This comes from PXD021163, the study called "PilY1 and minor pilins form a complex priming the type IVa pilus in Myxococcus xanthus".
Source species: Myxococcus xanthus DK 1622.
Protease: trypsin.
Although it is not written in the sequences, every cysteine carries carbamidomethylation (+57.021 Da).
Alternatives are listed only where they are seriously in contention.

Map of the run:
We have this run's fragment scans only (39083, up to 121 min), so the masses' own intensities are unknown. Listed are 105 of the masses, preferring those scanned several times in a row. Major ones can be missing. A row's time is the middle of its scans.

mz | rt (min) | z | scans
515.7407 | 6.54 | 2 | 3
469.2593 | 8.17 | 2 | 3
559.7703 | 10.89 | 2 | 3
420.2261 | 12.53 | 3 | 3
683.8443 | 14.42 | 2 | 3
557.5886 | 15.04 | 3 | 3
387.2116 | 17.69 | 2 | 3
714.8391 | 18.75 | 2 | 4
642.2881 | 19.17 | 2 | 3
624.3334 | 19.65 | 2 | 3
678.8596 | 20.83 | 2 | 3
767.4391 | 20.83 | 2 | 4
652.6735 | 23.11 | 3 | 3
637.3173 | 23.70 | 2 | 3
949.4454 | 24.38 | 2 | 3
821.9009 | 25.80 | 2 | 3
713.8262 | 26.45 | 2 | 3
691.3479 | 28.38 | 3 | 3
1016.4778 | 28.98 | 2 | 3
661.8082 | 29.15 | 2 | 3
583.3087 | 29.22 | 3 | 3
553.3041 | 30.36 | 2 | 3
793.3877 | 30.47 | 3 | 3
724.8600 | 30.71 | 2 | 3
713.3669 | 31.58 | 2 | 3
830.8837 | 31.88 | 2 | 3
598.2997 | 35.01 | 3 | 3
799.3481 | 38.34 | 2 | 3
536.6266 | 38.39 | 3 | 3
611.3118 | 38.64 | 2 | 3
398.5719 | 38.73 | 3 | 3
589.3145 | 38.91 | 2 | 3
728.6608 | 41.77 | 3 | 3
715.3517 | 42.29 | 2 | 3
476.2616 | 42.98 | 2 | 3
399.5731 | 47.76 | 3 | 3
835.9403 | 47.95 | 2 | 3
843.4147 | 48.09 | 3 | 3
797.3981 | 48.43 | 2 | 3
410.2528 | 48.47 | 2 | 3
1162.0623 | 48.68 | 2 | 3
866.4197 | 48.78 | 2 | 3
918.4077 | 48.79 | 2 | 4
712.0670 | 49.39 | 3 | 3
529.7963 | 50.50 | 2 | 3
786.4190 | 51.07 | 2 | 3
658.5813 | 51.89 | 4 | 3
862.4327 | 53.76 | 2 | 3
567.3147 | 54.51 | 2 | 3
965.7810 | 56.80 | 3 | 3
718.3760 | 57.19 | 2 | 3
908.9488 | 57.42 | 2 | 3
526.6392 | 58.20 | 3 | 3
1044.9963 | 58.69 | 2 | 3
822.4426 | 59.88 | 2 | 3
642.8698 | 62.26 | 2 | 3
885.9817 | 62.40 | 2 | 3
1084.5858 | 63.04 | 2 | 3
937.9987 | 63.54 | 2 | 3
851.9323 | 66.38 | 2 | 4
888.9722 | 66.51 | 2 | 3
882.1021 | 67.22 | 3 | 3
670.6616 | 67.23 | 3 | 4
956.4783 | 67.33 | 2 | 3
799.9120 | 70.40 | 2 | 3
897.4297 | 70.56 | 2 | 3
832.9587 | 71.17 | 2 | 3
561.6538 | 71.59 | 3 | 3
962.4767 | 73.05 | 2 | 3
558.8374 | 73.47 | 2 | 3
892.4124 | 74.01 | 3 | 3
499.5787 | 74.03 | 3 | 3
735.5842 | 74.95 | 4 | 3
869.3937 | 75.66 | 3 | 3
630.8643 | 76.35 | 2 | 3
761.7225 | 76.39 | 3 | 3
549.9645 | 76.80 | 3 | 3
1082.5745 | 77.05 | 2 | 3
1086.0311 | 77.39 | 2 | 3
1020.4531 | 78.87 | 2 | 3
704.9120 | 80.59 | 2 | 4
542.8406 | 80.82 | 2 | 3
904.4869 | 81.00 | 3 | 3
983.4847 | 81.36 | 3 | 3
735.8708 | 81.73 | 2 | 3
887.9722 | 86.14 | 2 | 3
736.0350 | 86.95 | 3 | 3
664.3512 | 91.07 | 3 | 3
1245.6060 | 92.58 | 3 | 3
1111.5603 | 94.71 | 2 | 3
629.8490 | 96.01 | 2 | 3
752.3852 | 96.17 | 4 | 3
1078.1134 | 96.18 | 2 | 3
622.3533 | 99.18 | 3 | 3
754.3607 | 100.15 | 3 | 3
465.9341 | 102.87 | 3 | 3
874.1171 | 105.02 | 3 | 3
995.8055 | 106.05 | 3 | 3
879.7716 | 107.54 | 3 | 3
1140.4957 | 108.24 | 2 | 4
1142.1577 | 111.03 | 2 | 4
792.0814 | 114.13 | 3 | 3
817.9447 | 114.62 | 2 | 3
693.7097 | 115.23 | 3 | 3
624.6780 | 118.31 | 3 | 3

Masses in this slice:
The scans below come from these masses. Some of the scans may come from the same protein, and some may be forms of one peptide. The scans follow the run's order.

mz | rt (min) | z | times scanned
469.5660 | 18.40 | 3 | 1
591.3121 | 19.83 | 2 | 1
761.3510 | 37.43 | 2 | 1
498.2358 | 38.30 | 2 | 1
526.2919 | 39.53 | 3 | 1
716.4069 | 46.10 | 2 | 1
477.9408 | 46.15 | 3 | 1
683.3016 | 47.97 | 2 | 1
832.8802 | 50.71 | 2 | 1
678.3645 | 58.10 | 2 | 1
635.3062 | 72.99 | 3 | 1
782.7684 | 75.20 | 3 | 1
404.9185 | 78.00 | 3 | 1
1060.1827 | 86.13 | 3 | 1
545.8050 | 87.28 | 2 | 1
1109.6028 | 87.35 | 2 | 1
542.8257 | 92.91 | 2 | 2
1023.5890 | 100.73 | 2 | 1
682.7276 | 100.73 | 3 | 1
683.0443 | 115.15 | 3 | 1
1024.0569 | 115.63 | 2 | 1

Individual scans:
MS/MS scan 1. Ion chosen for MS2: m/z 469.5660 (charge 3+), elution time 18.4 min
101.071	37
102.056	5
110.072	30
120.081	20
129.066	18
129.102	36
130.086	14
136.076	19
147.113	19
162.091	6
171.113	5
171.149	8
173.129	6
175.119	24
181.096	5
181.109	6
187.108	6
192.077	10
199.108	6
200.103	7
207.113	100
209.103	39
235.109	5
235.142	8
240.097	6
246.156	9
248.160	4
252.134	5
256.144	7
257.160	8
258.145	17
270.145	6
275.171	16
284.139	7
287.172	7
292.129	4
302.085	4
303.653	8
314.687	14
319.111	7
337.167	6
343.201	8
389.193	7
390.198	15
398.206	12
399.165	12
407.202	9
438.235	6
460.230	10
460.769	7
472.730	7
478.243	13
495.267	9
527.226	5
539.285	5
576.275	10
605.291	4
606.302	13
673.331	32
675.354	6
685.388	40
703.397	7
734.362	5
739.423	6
Peak identities: 101.071 immonium Q, 110.072 immonium H, 129.102 y1-H2O, 130.086 y1-NH3, 147.113 y1, 181.109 a2, 209.103 b2, 252.134 int PTA-H2O, 257.160 y2-H2O, 258.145 y2-NH3, 270.145 int PTA, 275.171 y2, 303.653 b6++, 337.167 y5++, 389.193 b4-H2O, 390.198 y3, 398.206 int PTAQ, 399.165 int PWD, 407.202 b4, 460.230 b5-H2O, 478.243 b5, 527.226 int QPWD, 576.275 y4, 606.302 b6, 673.331 y5, 734.362 b7
First choice: AHPTAQQPWDQK [very high]
Protein: Fatty oxidation complex, alpha subunit (fadJ, Q1CWX2)

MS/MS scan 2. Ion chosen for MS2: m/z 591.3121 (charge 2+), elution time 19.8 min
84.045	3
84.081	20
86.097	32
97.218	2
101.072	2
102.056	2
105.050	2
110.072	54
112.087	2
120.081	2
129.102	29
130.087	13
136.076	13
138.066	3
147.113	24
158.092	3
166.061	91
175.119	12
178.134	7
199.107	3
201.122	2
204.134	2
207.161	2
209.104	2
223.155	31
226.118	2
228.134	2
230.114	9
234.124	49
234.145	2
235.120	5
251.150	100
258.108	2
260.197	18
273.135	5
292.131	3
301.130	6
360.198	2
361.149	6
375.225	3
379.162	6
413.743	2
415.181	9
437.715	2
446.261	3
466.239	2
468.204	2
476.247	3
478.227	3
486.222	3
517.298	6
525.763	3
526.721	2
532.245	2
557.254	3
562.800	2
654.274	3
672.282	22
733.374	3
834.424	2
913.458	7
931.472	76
Peak identities: 84.081 immonium K-NH3, 86.097 immonium L/I, 110.072 immonium H, 129.102 y1-H2O, 130.087 y1-NH3, 147.113 y1, 199.107 int PT, 223.155 a2, 235.120 int HP, 251.150 b2, 258.108 int DAA, 260.197 y2, 375.225 y3, 415.181 int PTTD, 446.261 y4, 466.239 y9++, 486.222 int PTTDA, 517.298 y5, 525.763 y10-H2O++, 557.254 int PTTDAA, 733.374 y7, 834.424 y8, 913.458 y9-H2O, 931.472 y9
First choice: IHPTTDAADLK [very high]
Protein: Fatty oxidation complex, alpha subunit (fadJ, Q1CWX2)

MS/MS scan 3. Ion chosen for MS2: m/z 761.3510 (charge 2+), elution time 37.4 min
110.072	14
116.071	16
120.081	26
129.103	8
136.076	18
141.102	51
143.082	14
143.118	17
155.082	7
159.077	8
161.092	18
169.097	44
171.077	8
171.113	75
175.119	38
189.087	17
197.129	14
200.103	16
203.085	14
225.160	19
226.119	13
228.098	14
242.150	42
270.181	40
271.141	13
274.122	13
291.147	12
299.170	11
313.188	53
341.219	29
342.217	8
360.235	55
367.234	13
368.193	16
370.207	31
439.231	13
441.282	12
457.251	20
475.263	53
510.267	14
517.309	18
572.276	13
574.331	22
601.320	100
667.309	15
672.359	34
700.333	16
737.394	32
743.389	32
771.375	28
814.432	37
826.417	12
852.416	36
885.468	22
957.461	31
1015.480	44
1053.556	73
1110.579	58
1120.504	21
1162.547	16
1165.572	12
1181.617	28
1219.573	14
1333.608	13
Peak identities: 120.081 immonium F, 136.076 immonium Y, 161.092 a2, 171.077 b2-H2O, 175.119 y1, 189.087 b2, 228.098 b3-H2O, 360.235 y3, 457.251 y4-H2O, 475.263 y4, 574.331 y5, 667.309 y12++, 737.394 y6, 852.416 y7, 1015.480 y8, 1162.547 y9, 1219.573 y10, 1333.608 y12
First choice: STGGGFYDYVDGKR [very high]
Protein: Fatty oxidation complex, alpha subunit (fadJ, Q1CWX2)

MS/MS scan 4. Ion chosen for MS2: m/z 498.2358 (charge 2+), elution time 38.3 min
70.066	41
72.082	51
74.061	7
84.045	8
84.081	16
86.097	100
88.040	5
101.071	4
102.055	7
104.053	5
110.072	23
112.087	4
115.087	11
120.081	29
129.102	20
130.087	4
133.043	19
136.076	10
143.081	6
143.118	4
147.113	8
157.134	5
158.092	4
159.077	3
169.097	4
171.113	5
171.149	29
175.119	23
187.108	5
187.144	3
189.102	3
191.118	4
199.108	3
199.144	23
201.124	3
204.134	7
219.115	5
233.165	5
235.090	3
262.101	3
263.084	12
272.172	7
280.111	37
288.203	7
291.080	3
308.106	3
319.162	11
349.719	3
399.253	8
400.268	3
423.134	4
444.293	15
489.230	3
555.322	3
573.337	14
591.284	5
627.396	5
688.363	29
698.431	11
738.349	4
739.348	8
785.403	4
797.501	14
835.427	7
Peak identities: 72.082 immonium V, 84.045 immonium E-H2O, 86.097 immonium L/I, 88.040 immonium D, 102.055 immonium E, 112.087 immonium R-NH3, 120.081 immonium F, 133.043 a1, 158.092 y1-NH3, 175.119 y1, 280.111 a2, 288.203 y2, 308.106 b2, 423.134 b3, 444.293 y4, 489.230 p-H2O++, 555.322 y5-H2O, 573.337 y5, 688.363 y6, 835.427 y7
First choice: CFDEGVLR [very high]
Protein: Fatty oxidation complex, alpha subunit (fadJ, Q1CWX2)

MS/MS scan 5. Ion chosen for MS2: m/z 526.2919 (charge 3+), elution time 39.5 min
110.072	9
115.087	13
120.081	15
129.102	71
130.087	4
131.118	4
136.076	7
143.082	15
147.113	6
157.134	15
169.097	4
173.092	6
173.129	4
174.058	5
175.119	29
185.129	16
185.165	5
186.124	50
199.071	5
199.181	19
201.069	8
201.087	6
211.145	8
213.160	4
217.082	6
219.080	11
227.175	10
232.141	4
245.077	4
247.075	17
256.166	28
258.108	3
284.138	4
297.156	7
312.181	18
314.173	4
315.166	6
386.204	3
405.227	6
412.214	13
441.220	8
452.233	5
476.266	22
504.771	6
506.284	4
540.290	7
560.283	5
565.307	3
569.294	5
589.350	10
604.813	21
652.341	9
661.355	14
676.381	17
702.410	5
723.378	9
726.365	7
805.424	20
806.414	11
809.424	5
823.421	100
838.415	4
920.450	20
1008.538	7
Peak identities: 110.072 immonium H, 115.087 a2, 143.082 b2, 157.134 int AI-CO, 173.092 int AE-CO, 175.119 y1, 185.129 int AI, 186.124 int GK, 199.181 int IL-CO, 201.087 int AE, 227.175 int IL, 256.166 b3, 258.108 int AEG, 284.138 int PW, 297.156 int EGK-H2O, 312.181 y2, 314.173 int LAE, 315.166 int EGK, 386.204 int AEGK, 412.214 y6++, 441.220 y3, 476.266 y7++, 504.771 y8++, 540.290 y4, 560.283 y9-H2O++, 569.294 y9++, 604.813 y10++, 661.355 y11++, 726.365 y5, 823.421 y6, 1008.538 y8
First choice: AAILAEGKPWVEHR [very high]
Protein: Fatty oxidation complex, alpha subunit (fadJ, Q1CWX2)

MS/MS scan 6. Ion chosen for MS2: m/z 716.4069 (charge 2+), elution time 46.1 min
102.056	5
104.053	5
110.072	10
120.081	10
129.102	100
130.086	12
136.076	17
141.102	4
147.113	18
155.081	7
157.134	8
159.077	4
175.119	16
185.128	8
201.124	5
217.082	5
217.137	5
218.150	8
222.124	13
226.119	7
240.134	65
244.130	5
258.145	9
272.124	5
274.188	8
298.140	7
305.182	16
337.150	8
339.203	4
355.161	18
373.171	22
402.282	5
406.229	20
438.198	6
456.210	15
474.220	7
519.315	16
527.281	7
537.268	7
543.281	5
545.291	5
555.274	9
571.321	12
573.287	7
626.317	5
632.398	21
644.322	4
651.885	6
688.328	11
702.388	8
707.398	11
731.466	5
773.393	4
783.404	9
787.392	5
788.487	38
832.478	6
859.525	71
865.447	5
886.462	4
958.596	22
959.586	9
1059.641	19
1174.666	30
Peak identities: 102.056 a1, 129.102 y1-H2O, 130.086 y1-NH3, 147.113 y1, 159.077 int SA, 201.124 y2-NH3, 217.082 int DT, 218.150 y2, 240.134 b2-H2O, 244.130 int KD, 258.145 b2, 305.182 y3, 355.161 b3-H2O, 373.171 b3, 406.229 y4, 456.210 b4-H2O, 474.220 b4, 519.315 y5, 545.291 a5, 555.274 b5-H2O, 573.287 b5, 626.317 b6-H2O, 632.398 y6, 644.322 b6, 651.885 y13++, 707.398 p-H2O++, 731.466 y7, 788.487 y8, 859.525 y9, 958.596 y10, 1059.641 y11, 1174.666 y12
First choice: EKDTVAGVILTSAK [very high]
Protein: Fatty oxidation complex, alpha subunit (fadJ, Q1CWX2)

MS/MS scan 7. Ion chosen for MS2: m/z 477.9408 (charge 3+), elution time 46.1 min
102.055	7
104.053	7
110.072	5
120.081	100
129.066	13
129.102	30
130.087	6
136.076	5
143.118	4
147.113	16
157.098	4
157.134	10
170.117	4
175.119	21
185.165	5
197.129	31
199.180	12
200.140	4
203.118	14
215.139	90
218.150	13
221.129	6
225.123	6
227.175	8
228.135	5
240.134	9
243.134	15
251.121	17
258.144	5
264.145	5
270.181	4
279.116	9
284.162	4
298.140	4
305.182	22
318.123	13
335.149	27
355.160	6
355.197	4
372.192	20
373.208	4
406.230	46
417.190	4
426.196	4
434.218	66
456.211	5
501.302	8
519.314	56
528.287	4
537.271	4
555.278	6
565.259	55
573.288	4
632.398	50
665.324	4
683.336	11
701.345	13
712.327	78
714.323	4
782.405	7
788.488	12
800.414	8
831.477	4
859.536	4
The same neutral mass as scan 6, at another charge and at about the same time. Shared peaks include scan 6's b5, y1, y2, y3, y4, y5, y6 and y8.
Peak identities: 102.055 a1, 129.102 y1-H2O, 130.087 y1-NH3, 147.113 y1, 200.140 y2-H2O, 218.150 y2, 228.135 int VAG, 240.134 b2-H2O, 258.144 b2, 270.181 int GVI, 305.182 y3, 355.160 b3-H2O, 373.208 int LTSA, 406.230 y4, 456.211 b4-H2O, 501.302 y5-H2O, 519.314 y5, 555.278 b5-H2O, 573.288 b5, 632.398 y6, 683.336 b7-H2O, 701.345 b7, 782.405 b8-H2O, 788.488 y8, 800.414 b8
First choice: EKDTVAGVILTSAK [very high]
Protein: Fatty oxidation complex, alpha subunit (fadJ, Q1CWX2)

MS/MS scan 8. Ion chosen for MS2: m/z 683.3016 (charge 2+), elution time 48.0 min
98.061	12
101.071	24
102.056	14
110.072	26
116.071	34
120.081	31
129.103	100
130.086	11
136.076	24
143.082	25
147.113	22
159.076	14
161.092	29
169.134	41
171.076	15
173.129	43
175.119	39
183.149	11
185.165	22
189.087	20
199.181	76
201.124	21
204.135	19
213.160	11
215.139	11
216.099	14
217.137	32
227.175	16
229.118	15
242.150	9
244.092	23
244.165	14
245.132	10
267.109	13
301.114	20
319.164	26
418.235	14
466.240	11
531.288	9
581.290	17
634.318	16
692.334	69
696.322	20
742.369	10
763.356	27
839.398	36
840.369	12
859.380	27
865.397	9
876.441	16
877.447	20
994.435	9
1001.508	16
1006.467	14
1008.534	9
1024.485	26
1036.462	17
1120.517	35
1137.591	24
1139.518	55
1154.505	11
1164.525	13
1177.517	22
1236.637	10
Relative to scan 3, this peptide measures about 156.10 Da lighter. Shared peaks include that scan's b2. Moved by the same mass: that scan's y3 to 204.135 (y2 here), y4 to 319.164 (y3 here), y5 to 418.235 (y4 here), y6 to 581.290 (y5 here), y7 to 696.322 (y6 here).
Peak identities: 120.081 immonium F, 129.103 y1-H2O, 130.086 y1-NH3, 136.076 immonium Y, 147.113 y1, 161.092 a2, 171.076 b2-H2O, 189.087 b2, 204.135 y2, 216.099 int TGG, 319.164 y3, 418.235 y4, 581.290 y5, 696.322 y6, 859.380 y7, 1006.467 y8, 1177.517 y11
First choice: STGGGFYDYVDGK [very high]
Protein: Fatty oxidation complex, alpha subunit (fadJ, Q1CWX2)

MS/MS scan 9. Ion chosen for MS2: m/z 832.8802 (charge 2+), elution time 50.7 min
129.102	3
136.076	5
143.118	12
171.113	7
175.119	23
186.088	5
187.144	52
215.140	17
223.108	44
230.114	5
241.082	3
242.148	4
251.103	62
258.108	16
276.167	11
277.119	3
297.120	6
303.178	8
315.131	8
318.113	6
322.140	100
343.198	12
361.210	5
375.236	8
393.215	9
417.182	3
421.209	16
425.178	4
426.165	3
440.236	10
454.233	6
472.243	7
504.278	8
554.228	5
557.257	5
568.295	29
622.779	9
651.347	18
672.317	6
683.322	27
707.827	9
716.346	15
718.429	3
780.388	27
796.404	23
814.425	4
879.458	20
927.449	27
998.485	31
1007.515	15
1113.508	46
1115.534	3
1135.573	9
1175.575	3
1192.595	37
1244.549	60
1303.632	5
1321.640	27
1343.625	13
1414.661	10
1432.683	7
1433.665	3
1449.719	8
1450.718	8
Peak identities: 136.076 immonium Y, 143.118 int AV-CO, 171.113 int AV, 175.119 y1, 223.108 a2, 251.103 b2, 303.178 y2, 318.113 int MDA, 322.140 b3, 393.215 a4, 417.182 int AVMD, 421.209 b4, 440.236 y3, 557.257 y9++, 568.295 y4, 622.779 y10++, 672.317 y11++, 683.322 y5, 707.827 y12++, 796.404 y6, 927.449 y7, 998.485 y8, 1113.508 y9, 1244.549 y10, 1343.625 y11, 1414.661 y12
First choice: SYAVMDAMIDQHQR [very high]
Protein: Fatty oxidation complex, alpha subunit (fadJ, Q1CWX2)
Probably co-isolated: TLQEGQQVEFEVTR [z=2] - 215.140 b2, 276.167 y2, 343.198 b3, 375.236 y3, 472.243 b4, 504.278 y4, 651.347 y5, 780.388 y6, 879.458 y7, 1007.515 y8, 1135.573 y9, 1192.595 y10, 1321.640 y11

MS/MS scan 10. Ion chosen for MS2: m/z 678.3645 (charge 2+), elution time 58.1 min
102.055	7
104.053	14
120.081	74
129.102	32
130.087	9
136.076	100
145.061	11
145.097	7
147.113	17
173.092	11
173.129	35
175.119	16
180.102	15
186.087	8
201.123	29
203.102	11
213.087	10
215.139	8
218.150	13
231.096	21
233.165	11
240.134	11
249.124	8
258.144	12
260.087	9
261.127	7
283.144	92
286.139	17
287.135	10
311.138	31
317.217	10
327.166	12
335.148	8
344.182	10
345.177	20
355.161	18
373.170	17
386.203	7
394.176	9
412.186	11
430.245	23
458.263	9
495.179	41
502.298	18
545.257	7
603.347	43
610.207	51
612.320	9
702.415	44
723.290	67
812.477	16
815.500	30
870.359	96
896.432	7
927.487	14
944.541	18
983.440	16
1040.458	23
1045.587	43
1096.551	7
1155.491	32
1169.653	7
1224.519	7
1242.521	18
Peak identities: 102.055 immonium E, 120.081 immonium F, 129.102 y1-H2O, 130.087 y1-NH3, 136.076 immonium Y, 147.113 y1, 186.087 int GQ, 201.123 y2-NH3, 203.102 int TE-CO, 213.087 int TE-H2O, 218.150 y2, 231.096 int TE, 240.134 int VTG-H2O, 249.124 int FT, 258.144 int VTG, 283.144 a2, 287.135 int TGQ, 311.138 b2, 317.217 y3, 344.182 int TEL, 386.203 int VTGQ, 394.176 b3-H2O, 412.186 b3, 502.298 y5, 603.347 y6, 702.415 y7, 815.500 y8, 944.541 y9, 1045.587 y10
First choice: YFTELVTGQVAK [very high]
Protein: Fatty oxidation complex, alpha subunit (fadJ, Q1CWX2)
Probably co-isolated: LSDGLFLDCCR [z=2] - 175.119 y1, 335.148 y2, 373.170 b4, 495.179 y3, 610.207 y4, 723.290 y5, 870.359 y6, 983.440 y7, 1040.458 y8, 1155.491 y9, 1242.521 y10

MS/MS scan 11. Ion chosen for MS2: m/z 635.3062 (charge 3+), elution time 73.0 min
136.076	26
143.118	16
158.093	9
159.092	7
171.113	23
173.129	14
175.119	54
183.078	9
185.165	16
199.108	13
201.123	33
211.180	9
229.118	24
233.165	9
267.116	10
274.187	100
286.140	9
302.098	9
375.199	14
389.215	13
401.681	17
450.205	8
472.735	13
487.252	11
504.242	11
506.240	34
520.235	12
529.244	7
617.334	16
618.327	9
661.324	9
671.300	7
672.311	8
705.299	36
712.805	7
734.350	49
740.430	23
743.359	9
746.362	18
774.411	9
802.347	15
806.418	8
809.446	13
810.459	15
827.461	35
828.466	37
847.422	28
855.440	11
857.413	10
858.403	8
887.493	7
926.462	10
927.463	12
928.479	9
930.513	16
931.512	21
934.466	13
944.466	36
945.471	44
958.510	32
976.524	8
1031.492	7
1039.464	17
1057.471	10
Peak identities: 136.076 immonium Y, 158.093 y1-NH3, 175.119 y1, 375.199 y3, 401.681 b7++, 450.205 b8++, 506.240 y4, 520.235 b10-H2O++, 529.244 b10++, 705.299 b6, 734.350 y6, 802.347 b7, 847.422 y7, 934.466 y8, 1039.464 b10-H2O, 1057.471 b10
First choice: YGAHFEPPASLVEMAER [very high]
Protein: Fatty oxidation complex, alpha subunit (fadJ, Q1CWX2)

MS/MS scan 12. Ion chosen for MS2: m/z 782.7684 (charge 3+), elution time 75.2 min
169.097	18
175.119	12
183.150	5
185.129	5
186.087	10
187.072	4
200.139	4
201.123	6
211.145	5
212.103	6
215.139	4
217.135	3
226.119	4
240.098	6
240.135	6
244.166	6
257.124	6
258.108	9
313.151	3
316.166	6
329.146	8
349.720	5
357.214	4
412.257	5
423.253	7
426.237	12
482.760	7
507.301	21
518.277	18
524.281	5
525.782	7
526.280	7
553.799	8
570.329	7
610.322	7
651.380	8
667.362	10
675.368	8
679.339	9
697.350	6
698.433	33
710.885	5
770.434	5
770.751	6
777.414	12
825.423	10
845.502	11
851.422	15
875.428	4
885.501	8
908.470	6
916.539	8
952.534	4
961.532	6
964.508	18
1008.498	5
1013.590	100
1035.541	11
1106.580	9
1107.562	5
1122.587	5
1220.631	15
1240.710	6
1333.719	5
Peak identities: 169.097 int PA, 183.150 a2, 185.129 int LA, 186.087 int AN, 200.139 y3-NH3++, 211.145 b2, 212.103 int PGG, 257.124 int AAN, 313.151 int PGGT, 316.166 int PAF, 329.146 int SSPG, 349.720 y6++, 423.253 y7++, 426.237 b5, 507.301 y9++, 524.281 int PGLAAN, 610.322 b7, 679.339 b8-H2O, 697.350 b8, 698.433 y6, 845.502 y7, 851.422 b10, 916.539 y8, 952.534 y19-NH3++, 964.508 b11, 1013.590 y9, 1035.541 b12, 1106.580 b13, 1220.631 b14, 1240.710 y11, 1333.719 b15
First choice: IPGGTPSSPGLAANLPAFPANLRK [moderate]; or PIGGTPSSPGLAANLPAFPANLRK [very low]
Protein: Fatty oxidation complex, alpha subunit (fadJ, Q1CWX2), if the peptide is right

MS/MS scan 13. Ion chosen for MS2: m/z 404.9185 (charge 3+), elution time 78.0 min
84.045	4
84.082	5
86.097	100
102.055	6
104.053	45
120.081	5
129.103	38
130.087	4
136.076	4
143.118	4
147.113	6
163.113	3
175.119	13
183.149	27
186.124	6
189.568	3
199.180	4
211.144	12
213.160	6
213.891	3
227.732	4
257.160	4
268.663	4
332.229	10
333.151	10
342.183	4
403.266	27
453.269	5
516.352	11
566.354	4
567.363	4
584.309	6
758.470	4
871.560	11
Peak identities: 84.045 immonium E-H2O, 84.082 immonium K-NH3, 86.097 immonium L/I, 102.055 immonium E, 104.053 immonium M, 129.103 y1-H2O, 130.087 y1-NH3, 147.113 y1, 183.149 int PL-CO, 186.124 int GK, 211.144 int PL, 257.160 int AGK, 332.229 y3, 342.183 b3, 403.266 y4, 453.269 int PLLE, 516.352 y5, 566.354 int PLLEL, 584.309 b5, 758.470 y7, 871.560 y8
First choice: MPLLELIAGKK [very high]
Protein: Fatty oxidation complex, alpha subunit (fadJ, Q1CWX2)

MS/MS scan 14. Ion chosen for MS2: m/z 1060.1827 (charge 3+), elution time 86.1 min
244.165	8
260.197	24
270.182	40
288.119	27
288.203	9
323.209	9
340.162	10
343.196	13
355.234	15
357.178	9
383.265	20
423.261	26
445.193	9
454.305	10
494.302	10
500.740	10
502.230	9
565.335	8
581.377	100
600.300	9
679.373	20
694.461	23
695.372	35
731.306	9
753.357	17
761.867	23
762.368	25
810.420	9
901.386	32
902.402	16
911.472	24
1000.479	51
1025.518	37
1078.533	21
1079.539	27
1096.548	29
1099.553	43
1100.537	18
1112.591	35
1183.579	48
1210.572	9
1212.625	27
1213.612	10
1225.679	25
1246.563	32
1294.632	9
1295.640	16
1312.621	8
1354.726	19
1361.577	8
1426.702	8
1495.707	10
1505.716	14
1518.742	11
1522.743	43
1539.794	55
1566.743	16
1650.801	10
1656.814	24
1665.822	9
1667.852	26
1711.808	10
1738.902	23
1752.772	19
Peak identities: 260.197 y2, 340.162 int PNQ, 357.178 int ADGI, 423.261 y3, 445.193 int TLDD, 494.302 y4, 500.740 b9++, 565.335 y5, 679.373 y6, 731.306 b6, 753.357 y14-NH3++, 761.867 y14++, 762.368 y14++ iso1, 810.420 y7, 911.472 y8, 1000.479 b9, 1025.518 y9, 1078.533 y10-H2O, 1079.539 y10-NH3, 1096.548 y10, 1099.553 b10, 1183.579 y11, 1212.625 b11, 1294.632 y12-NH3, 1295.640 b12-H2O, 1505.716 y14-NH3, 1522.743 y14, 1656.814 b15, 1752.772 y16
First choice: WDKDADGIVVLTLDDPNQSANTMNAAYLK [very high]
Protein: Fatty oxidation complex, alpha subunit (fadJ, Q1CWX2)
Probably co-isolated: AVVLAQGQELSTDDLPPVLR [z=2] - 270.182 b3, 288.203 y2, 383.265 b4, 454.305 b5, 581.377 y5, 694.461 y6, 1112.591 y10, 1225.679 y11, 1354.726 y12, 1539.794 y14, 1738.902 y16

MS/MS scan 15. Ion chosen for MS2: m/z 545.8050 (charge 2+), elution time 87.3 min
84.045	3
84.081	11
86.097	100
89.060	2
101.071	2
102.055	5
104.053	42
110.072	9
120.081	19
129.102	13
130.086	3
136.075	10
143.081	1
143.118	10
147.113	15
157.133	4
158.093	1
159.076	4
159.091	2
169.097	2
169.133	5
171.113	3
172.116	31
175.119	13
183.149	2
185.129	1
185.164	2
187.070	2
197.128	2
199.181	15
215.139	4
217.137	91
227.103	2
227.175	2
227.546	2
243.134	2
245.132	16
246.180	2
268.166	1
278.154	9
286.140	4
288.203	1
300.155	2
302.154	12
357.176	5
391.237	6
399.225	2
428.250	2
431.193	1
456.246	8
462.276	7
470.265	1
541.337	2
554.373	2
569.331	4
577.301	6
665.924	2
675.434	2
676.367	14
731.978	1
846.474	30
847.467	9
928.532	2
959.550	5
Peak identities: 84.081 immonium K-NH3, 86.097 immonium L/I, 104.053 immonium M, 129.102 y1-H2O, 130.086 y1-NH3, 143.118 int LG-CO, 147.113 y1, 157.133 int AL-CO, 159.076 int DA-CO, 171.113 int LG, 185.129 int AL, 187.070 int DA, 217.137 a2, 245.132 b2, 278.154 y2, 286.140 int VDA, 300.155 int DAL, 302.154 b3, 391.237 y3, 399.225 int IVDA, 431.193 int DALM, 462.276 y4, 577.301 y5, 676.367 y6, 846.474 y8, 959.550 y9
First choice: MLGIVDALMK [very high]
Protein: Fatty oxidation complex, alpha subunit (fadJ, Q1CWX2)

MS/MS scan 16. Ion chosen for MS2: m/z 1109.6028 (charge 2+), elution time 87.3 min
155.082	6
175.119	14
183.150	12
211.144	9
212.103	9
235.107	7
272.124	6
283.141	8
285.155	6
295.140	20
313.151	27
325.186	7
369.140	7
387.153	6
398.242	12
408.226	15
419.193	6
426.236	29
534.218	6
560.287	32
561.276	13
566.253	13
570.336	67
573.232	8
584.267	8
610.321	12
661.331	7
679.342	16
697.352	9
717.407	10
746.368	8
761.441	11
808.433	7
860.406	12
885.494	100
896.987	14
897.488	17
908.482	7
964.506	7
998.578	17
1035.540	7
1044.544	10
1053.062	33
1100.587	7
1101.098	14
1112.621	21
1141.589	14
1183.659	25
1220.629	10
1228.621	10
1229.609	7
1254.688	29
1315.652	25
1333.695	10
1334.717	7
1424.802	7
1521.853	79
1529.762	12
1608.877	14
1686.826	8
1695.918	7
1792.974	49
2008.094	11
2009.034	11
Peak identities: 155.082 int PG, 175.119 y1, 183.150 a2, 211.144 b2, 212.103 int PGG, 272.124 int PSS, 283.141 int PAN, 313.151 int PGGT, 325.186 b4, 398.242 a5, 408.226 b5-H2O, 426.236 b5, 570.336 y5, 610.321 b7, 679.342 b8-H2O, 697.352 b8, 717.407 y6, 885.494 y8, 896.987 y18++, 897.488 y18++ iso1, 964.506 b11, 998.578 y9, 1035.540 b12, 1044.544 y22-NH3++, 1053.062 y22++, 1100.587 p-H2O++, 1101.098 p-NH3++, 1112.621 y10, 1183.659 y11, 1220.629 b14, 1254.688 y12, 1424.802 y14, 1521.853 y15, 1608.877 y16, 1695.918 y17, 1792.974 y18
First choice: IPGGTPSSPGLAANLPAFPANLR [very high]
Protein: Fatty oxidation complex, alpha subunit (fadJ, Q1CWX2)

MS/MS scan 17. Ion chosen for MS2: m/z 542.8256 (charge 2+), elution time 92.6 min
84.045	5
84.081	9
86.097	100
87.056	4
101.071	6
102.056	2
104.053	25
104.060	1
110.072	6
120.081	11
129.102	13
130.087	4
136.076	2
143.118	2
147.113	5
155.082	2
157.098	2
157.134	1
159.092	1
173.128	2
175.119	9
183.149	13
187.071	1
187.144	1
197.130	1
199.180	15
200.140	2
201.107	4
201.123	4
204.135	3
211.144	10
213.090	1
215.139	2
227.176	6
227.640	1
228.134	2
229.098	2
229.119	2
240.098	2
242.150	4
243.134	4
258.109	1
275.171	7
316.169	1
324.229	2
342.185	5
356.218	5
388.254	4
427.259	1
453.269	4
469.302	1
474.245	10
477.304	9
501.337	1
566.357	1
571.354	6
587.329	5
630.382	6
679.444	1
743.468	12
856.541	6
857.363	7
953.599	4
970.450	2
Against scan 13, the neutral mass is about 128.10 Da lighter. Shared peaks include scan 13's b3 and y1. Shifted by that mass: scan 13's y3 to 204.135 (y2 here), y4 to 275.171 (y3 here), y5 to 388.254 (y4 here), y7 to 630.382 (y6 here), y8 to 743.468 (y7 here).
Peak identities: 84.045 immonium E-H2O, 84.081 immonium K-NH3, 86.097 immonium L/I, 102.056 immonium E, 104.053 immonium M, 129.102 y1-H2O, 130.087 y1-NH3, 147.113 y1, 183.149 int PL-CO, 199.180 int LL-CO, 201.107 a2, 204.135 y2, 211.144 int PL, 215.139 int LE-CO, 227.176 int LL, 229.098 b2, 242.150 int IAG, 243.134 int LE, 275.171 y3, 324.229 int PLL, 342.185 b3, 356.218 int LLE, 388.254 y4, 453.269 int PLLE, 469.302 int LLEL, 477.304 y9++, 501.337 y5, 566.357 int PLLEL, 630.382 y6, 743.468 y7, 856.541 y8, 953.599 y9
First choice: MPLLELIAGK [very high]
Protein: Fatty oxidation complex, alpha subunit (fadJ, Q1CWX2)

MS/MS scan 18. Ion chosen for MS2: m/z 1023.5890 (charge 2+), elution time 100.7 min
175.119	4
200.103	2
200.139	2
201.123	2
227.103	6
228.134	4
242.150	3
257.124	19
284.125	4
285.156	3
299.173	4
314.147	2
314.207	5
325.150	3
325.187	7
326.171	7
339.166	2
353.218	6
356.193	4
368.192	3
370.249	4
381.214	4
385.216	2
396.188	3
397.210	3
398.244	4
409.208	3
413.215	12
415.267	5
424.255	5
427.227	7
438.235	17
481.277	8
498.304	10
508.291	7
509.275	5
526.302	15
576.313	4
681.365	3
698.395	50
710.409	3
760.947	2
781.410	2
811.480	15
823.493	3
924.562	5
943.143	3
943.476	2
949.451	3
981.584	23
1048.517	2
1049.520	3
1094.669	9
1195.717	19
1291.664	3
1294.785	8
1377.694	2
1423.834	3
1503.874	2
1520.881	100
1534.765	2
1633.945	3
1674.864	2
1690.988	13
Peak identities: 175.119 y1, 200.103 int AQ, 200.139 int QV-CO, 201.123 int VT, 227.103 int PE, 228.134 int QV, 257.124 b3, 285.156 int QVG, 299.173 int AQV, 314.207 int VTL, 325.187 int LPGG, 326.171 int PEV, 339.166 b4-NH3, 356.193 b4, 396.188 b5-NH3, 397.210 int GLPE, 413.215 b5, 498.304 a6, 508.291 b6-H2O, 509.275 b6-NH3, 526.302 b6, 681.365 y8-NH3, 698.395 y8, 760.947 y16++, 811.480 y9, 924.562 y10, 981.584 y11, 1094.669 y12, 1195.717 y13, 1294.785 y14, 1423.834 y15, 1520.881 y16, 1690.988 y18
First choice: GAQVGLPEVTLGLLPGGGGVVR [very high]
Protein: Fatty oxidation complex, alpha subunit (fadJ, Q1CWX2)

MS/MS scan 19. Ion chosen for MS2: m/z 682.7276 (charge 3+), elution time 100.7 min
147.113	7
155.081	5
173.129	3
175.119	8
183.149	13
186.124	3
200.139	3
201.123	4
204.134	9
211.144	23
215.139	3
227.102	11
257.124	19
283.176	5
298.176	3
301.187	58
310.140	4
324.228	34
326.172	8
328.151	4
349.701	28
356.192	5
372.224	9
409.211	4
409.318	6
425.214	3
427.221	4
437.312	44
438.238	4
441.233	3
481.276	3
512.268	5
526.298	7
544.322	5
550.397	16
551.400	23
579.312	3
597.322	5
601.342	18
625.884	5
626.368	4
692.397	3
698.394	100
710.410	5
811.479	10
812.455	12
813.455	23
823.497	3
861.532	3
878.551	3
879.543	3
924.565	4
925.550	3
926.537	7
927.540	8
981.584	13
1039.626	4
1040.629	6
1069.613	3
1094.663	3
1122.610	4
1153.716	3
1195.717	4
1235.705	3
Same neutral mass as scan 18, at another charge and at about the same time. Shared peaks include scan 18's b6, y1, y8, y9, y10, y11, y12 and y13.
Peak identities: 175.119 y1, 257.124 b3, 324.228 int LLP, 326.172 int PEV, 349.701 y8++, 356.192 b4, 425.214 int PGGGGV, 427.221 int PEVT, 526.298 b6, 544.322 y6, 597.322 int PEVTLG, 601.342 y7, 698.394 y8, 811.479 y9, 924.565 y10, 981.584 y11, 1094.663 y12, 1122.610 b12, 1195.717 y13, 1235.705 b13
First choice: GAQVGLPEVTLGLLPGGGGVVR [very high]
Protein: Fatty oxidation complex, alpha subunit (fadJ, Q1CWX2)

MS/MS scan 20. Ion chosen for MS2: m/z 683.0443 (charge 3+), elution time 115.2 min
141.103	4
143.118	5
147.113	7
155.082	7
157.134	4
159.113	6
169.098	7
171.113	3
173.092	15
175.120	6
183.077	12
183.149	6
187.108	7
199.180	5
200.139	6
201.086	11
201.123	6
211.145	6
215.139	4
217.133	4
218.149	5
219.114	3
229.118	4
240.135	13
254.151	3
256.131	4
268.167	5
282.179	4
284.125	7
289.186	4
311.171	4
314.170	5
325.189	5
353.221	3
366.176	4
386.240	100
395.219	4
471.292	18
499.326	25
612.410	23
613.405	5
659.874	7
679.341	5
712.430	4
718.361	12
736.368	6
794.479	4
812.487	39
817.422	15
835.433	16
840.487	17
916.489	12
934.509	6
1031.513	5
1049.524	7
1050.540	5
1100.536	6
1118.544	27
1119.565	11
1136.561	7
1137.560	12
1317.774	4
Peak identities: 141.103 int PA-CO, 143.118 int GL-CO, 147.113 y1, 159.113 int SV-CO, 169.098 int PA, 171.113 int GL, 173.092 a2, 183.077 b2-H2O, 183.149 int LP-CO, 187.108 int SV, 200.139 y2-H2O, 201.086 b2, 201.123 y2-NH3, 211.145 int LP, 218.149 y2, 229.118 int EV, 240.135 int PAA, 289.186 y3, 314.170 int VVD, 353.221 int LPAA, 366.176 int VHE, 386.240 y4, 499.326 y5, 612.410 y6, 718.361 b14++, 736.368 b7, 794.479 y8-H2O, 812.487 y8, 817.422 b8-H2O, 835.433 b8, 916.489 b9-H2O, 934.509 b9, 1031.513 b10-H2O, 1049.524 b10, 1118.544 b11-H2O, 1136.561 b11
First choice: EAGLVHEVVDSVEALLPAAK [very high]
Protein: Fatty oxidation complex, alpha subunit (fadJ, Q1CWX2)

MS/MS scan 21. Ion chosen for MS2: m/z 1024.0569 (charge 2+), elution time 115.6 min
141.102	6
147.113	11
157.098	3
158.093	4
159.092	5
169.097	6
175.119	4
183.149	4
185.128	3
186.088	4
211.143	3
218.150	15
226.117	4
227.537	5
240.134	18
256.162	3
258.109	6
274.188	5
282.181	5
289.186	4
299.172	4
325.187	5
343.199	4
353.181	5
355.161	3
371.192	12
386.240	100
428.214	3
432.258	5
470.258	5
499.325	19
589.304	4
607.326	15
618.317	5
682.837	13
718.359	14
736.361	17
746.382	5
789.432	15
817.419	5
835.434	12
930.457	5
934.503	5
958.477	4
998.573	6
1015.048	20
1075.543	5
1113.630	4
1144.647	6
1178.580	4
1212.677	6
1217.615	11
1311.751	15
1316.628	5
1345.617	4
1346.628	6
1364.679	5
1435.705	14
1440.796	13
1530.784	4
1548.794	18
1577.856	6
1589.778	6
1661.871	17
Same neutral mass as scan 20, in a different charge state and at about the same time. Recurring here: scan 20's b8, b9, b14++, y1, y2, y3, y4 and y5.
Peak identities: 141.102 int PA-CO, 147.113 y1, 169.097 int PA, 183.149 int LP-CO, 185.128 int AL, 211.143 int LP, 218.150 y2, 240.134 int PAA, 258.109 b3, 282.181 int LPA, 289.186 y3, 343.199 a4, 353.181 b4-H2O, 371.192 b4, 386.240 y4, 470.258 b5, 499.325 y5, 589.304 b6-H2O, 607.326 b6, 618.317 b12++, 682.837 b13++, 718.359 b14++, 736.361 b7, 789.432 y15++, 817.419 b8-H2O, 835.434 b8, 934.503 b9, 1015.048 p-H2O++, 1113.630 y11, 1212.677 y12, 1217.615 b12-H2O, 1311.751 y13, 1364.679 b13, 1435.705 b14, 1440.796 y14, 1530.784 b15-H2O, 1548.794 b15, 1577.856 y15, 1661.871 b16
First choice: EAGLVHEVVDSVEALLPAAK [very high]
Protein: Fatty oxidation complex, alpha subunit (fadJ, Q1CWX2)

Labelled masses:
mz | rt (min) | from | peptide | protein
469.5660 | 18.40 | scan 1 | AHPTAQQPWDQK | fadJ
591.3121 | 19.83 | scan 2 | IHPTTDAADLK | fadJ
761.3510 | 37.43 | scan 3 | STGGGFYDYVDGKR | fadJ
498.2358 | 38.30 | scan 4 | CFDEGVLR | fadJ
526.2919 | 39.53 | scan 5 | AAILAEGKPWVEHR | fadJ
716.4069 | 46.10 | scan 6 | EKDTVAGVILTSAK | fadJ
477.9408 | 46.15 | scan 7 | EKDTVAGVILTSAK | fadJ
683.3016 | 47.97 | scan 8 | STGGGFYDYVDGK | fadJ
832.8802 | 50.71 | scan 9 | SYAVMDAMIDQHQR | fadJ
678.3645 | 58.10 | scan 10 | YFTELVTGQVAK | fadJ
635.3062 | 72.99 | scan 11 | YGAHFEPPASLVEMAER | fadJ
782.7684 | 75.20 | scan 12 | IPGGTPSSPGLAANLPAFPANLRK (uncertain) | fadJ, if the peptide is right
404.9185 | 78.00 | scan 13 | MPLLELIAGKK | fadJ
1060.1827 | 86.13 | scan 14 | WDKDADGIVVLTLDDPNQSANTMNAAYLK | fadJ
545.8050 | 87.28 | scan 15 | MLGIVDALMK | fadJ
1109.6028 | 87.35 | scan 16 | IPGGTPSSPGLAANLPAFPANLR | fadJ
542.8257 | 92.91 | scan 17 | MPLLELIAGK | fadJ
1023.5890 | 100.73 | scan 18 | GAQVGLPEVTLGLLPGGGGVVR | fadJ
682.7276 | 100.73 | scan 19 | GAQVGLPEVTLGLLPGGGGVVR | fadJ
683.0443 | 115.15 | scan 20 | EAGLVHEVVDSVEALLPAAK | fadJ
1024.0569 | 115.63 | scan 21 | EAGLVHEVVDSVEALLPAAK | fadJ

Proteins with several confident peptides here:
- Scans 1, 2, 3, 4, 5, 6, 7, 8, 9, 10, 11, 13, 14, 15, 16, 17, 18, 19, 20 and 21: 17 peptides of Fatty oxidation complex, alpha subunit (fadJ, Q1CWX2). These scans cover residues 9-37, 49-62, 135-156, 160-169, 184-203, 208-219, 223-245, 281-292, 388-398, 465-475, 564-591, 595-608, 646-653 and 704-720 of its 725 residues. Scan 12 may belong here too.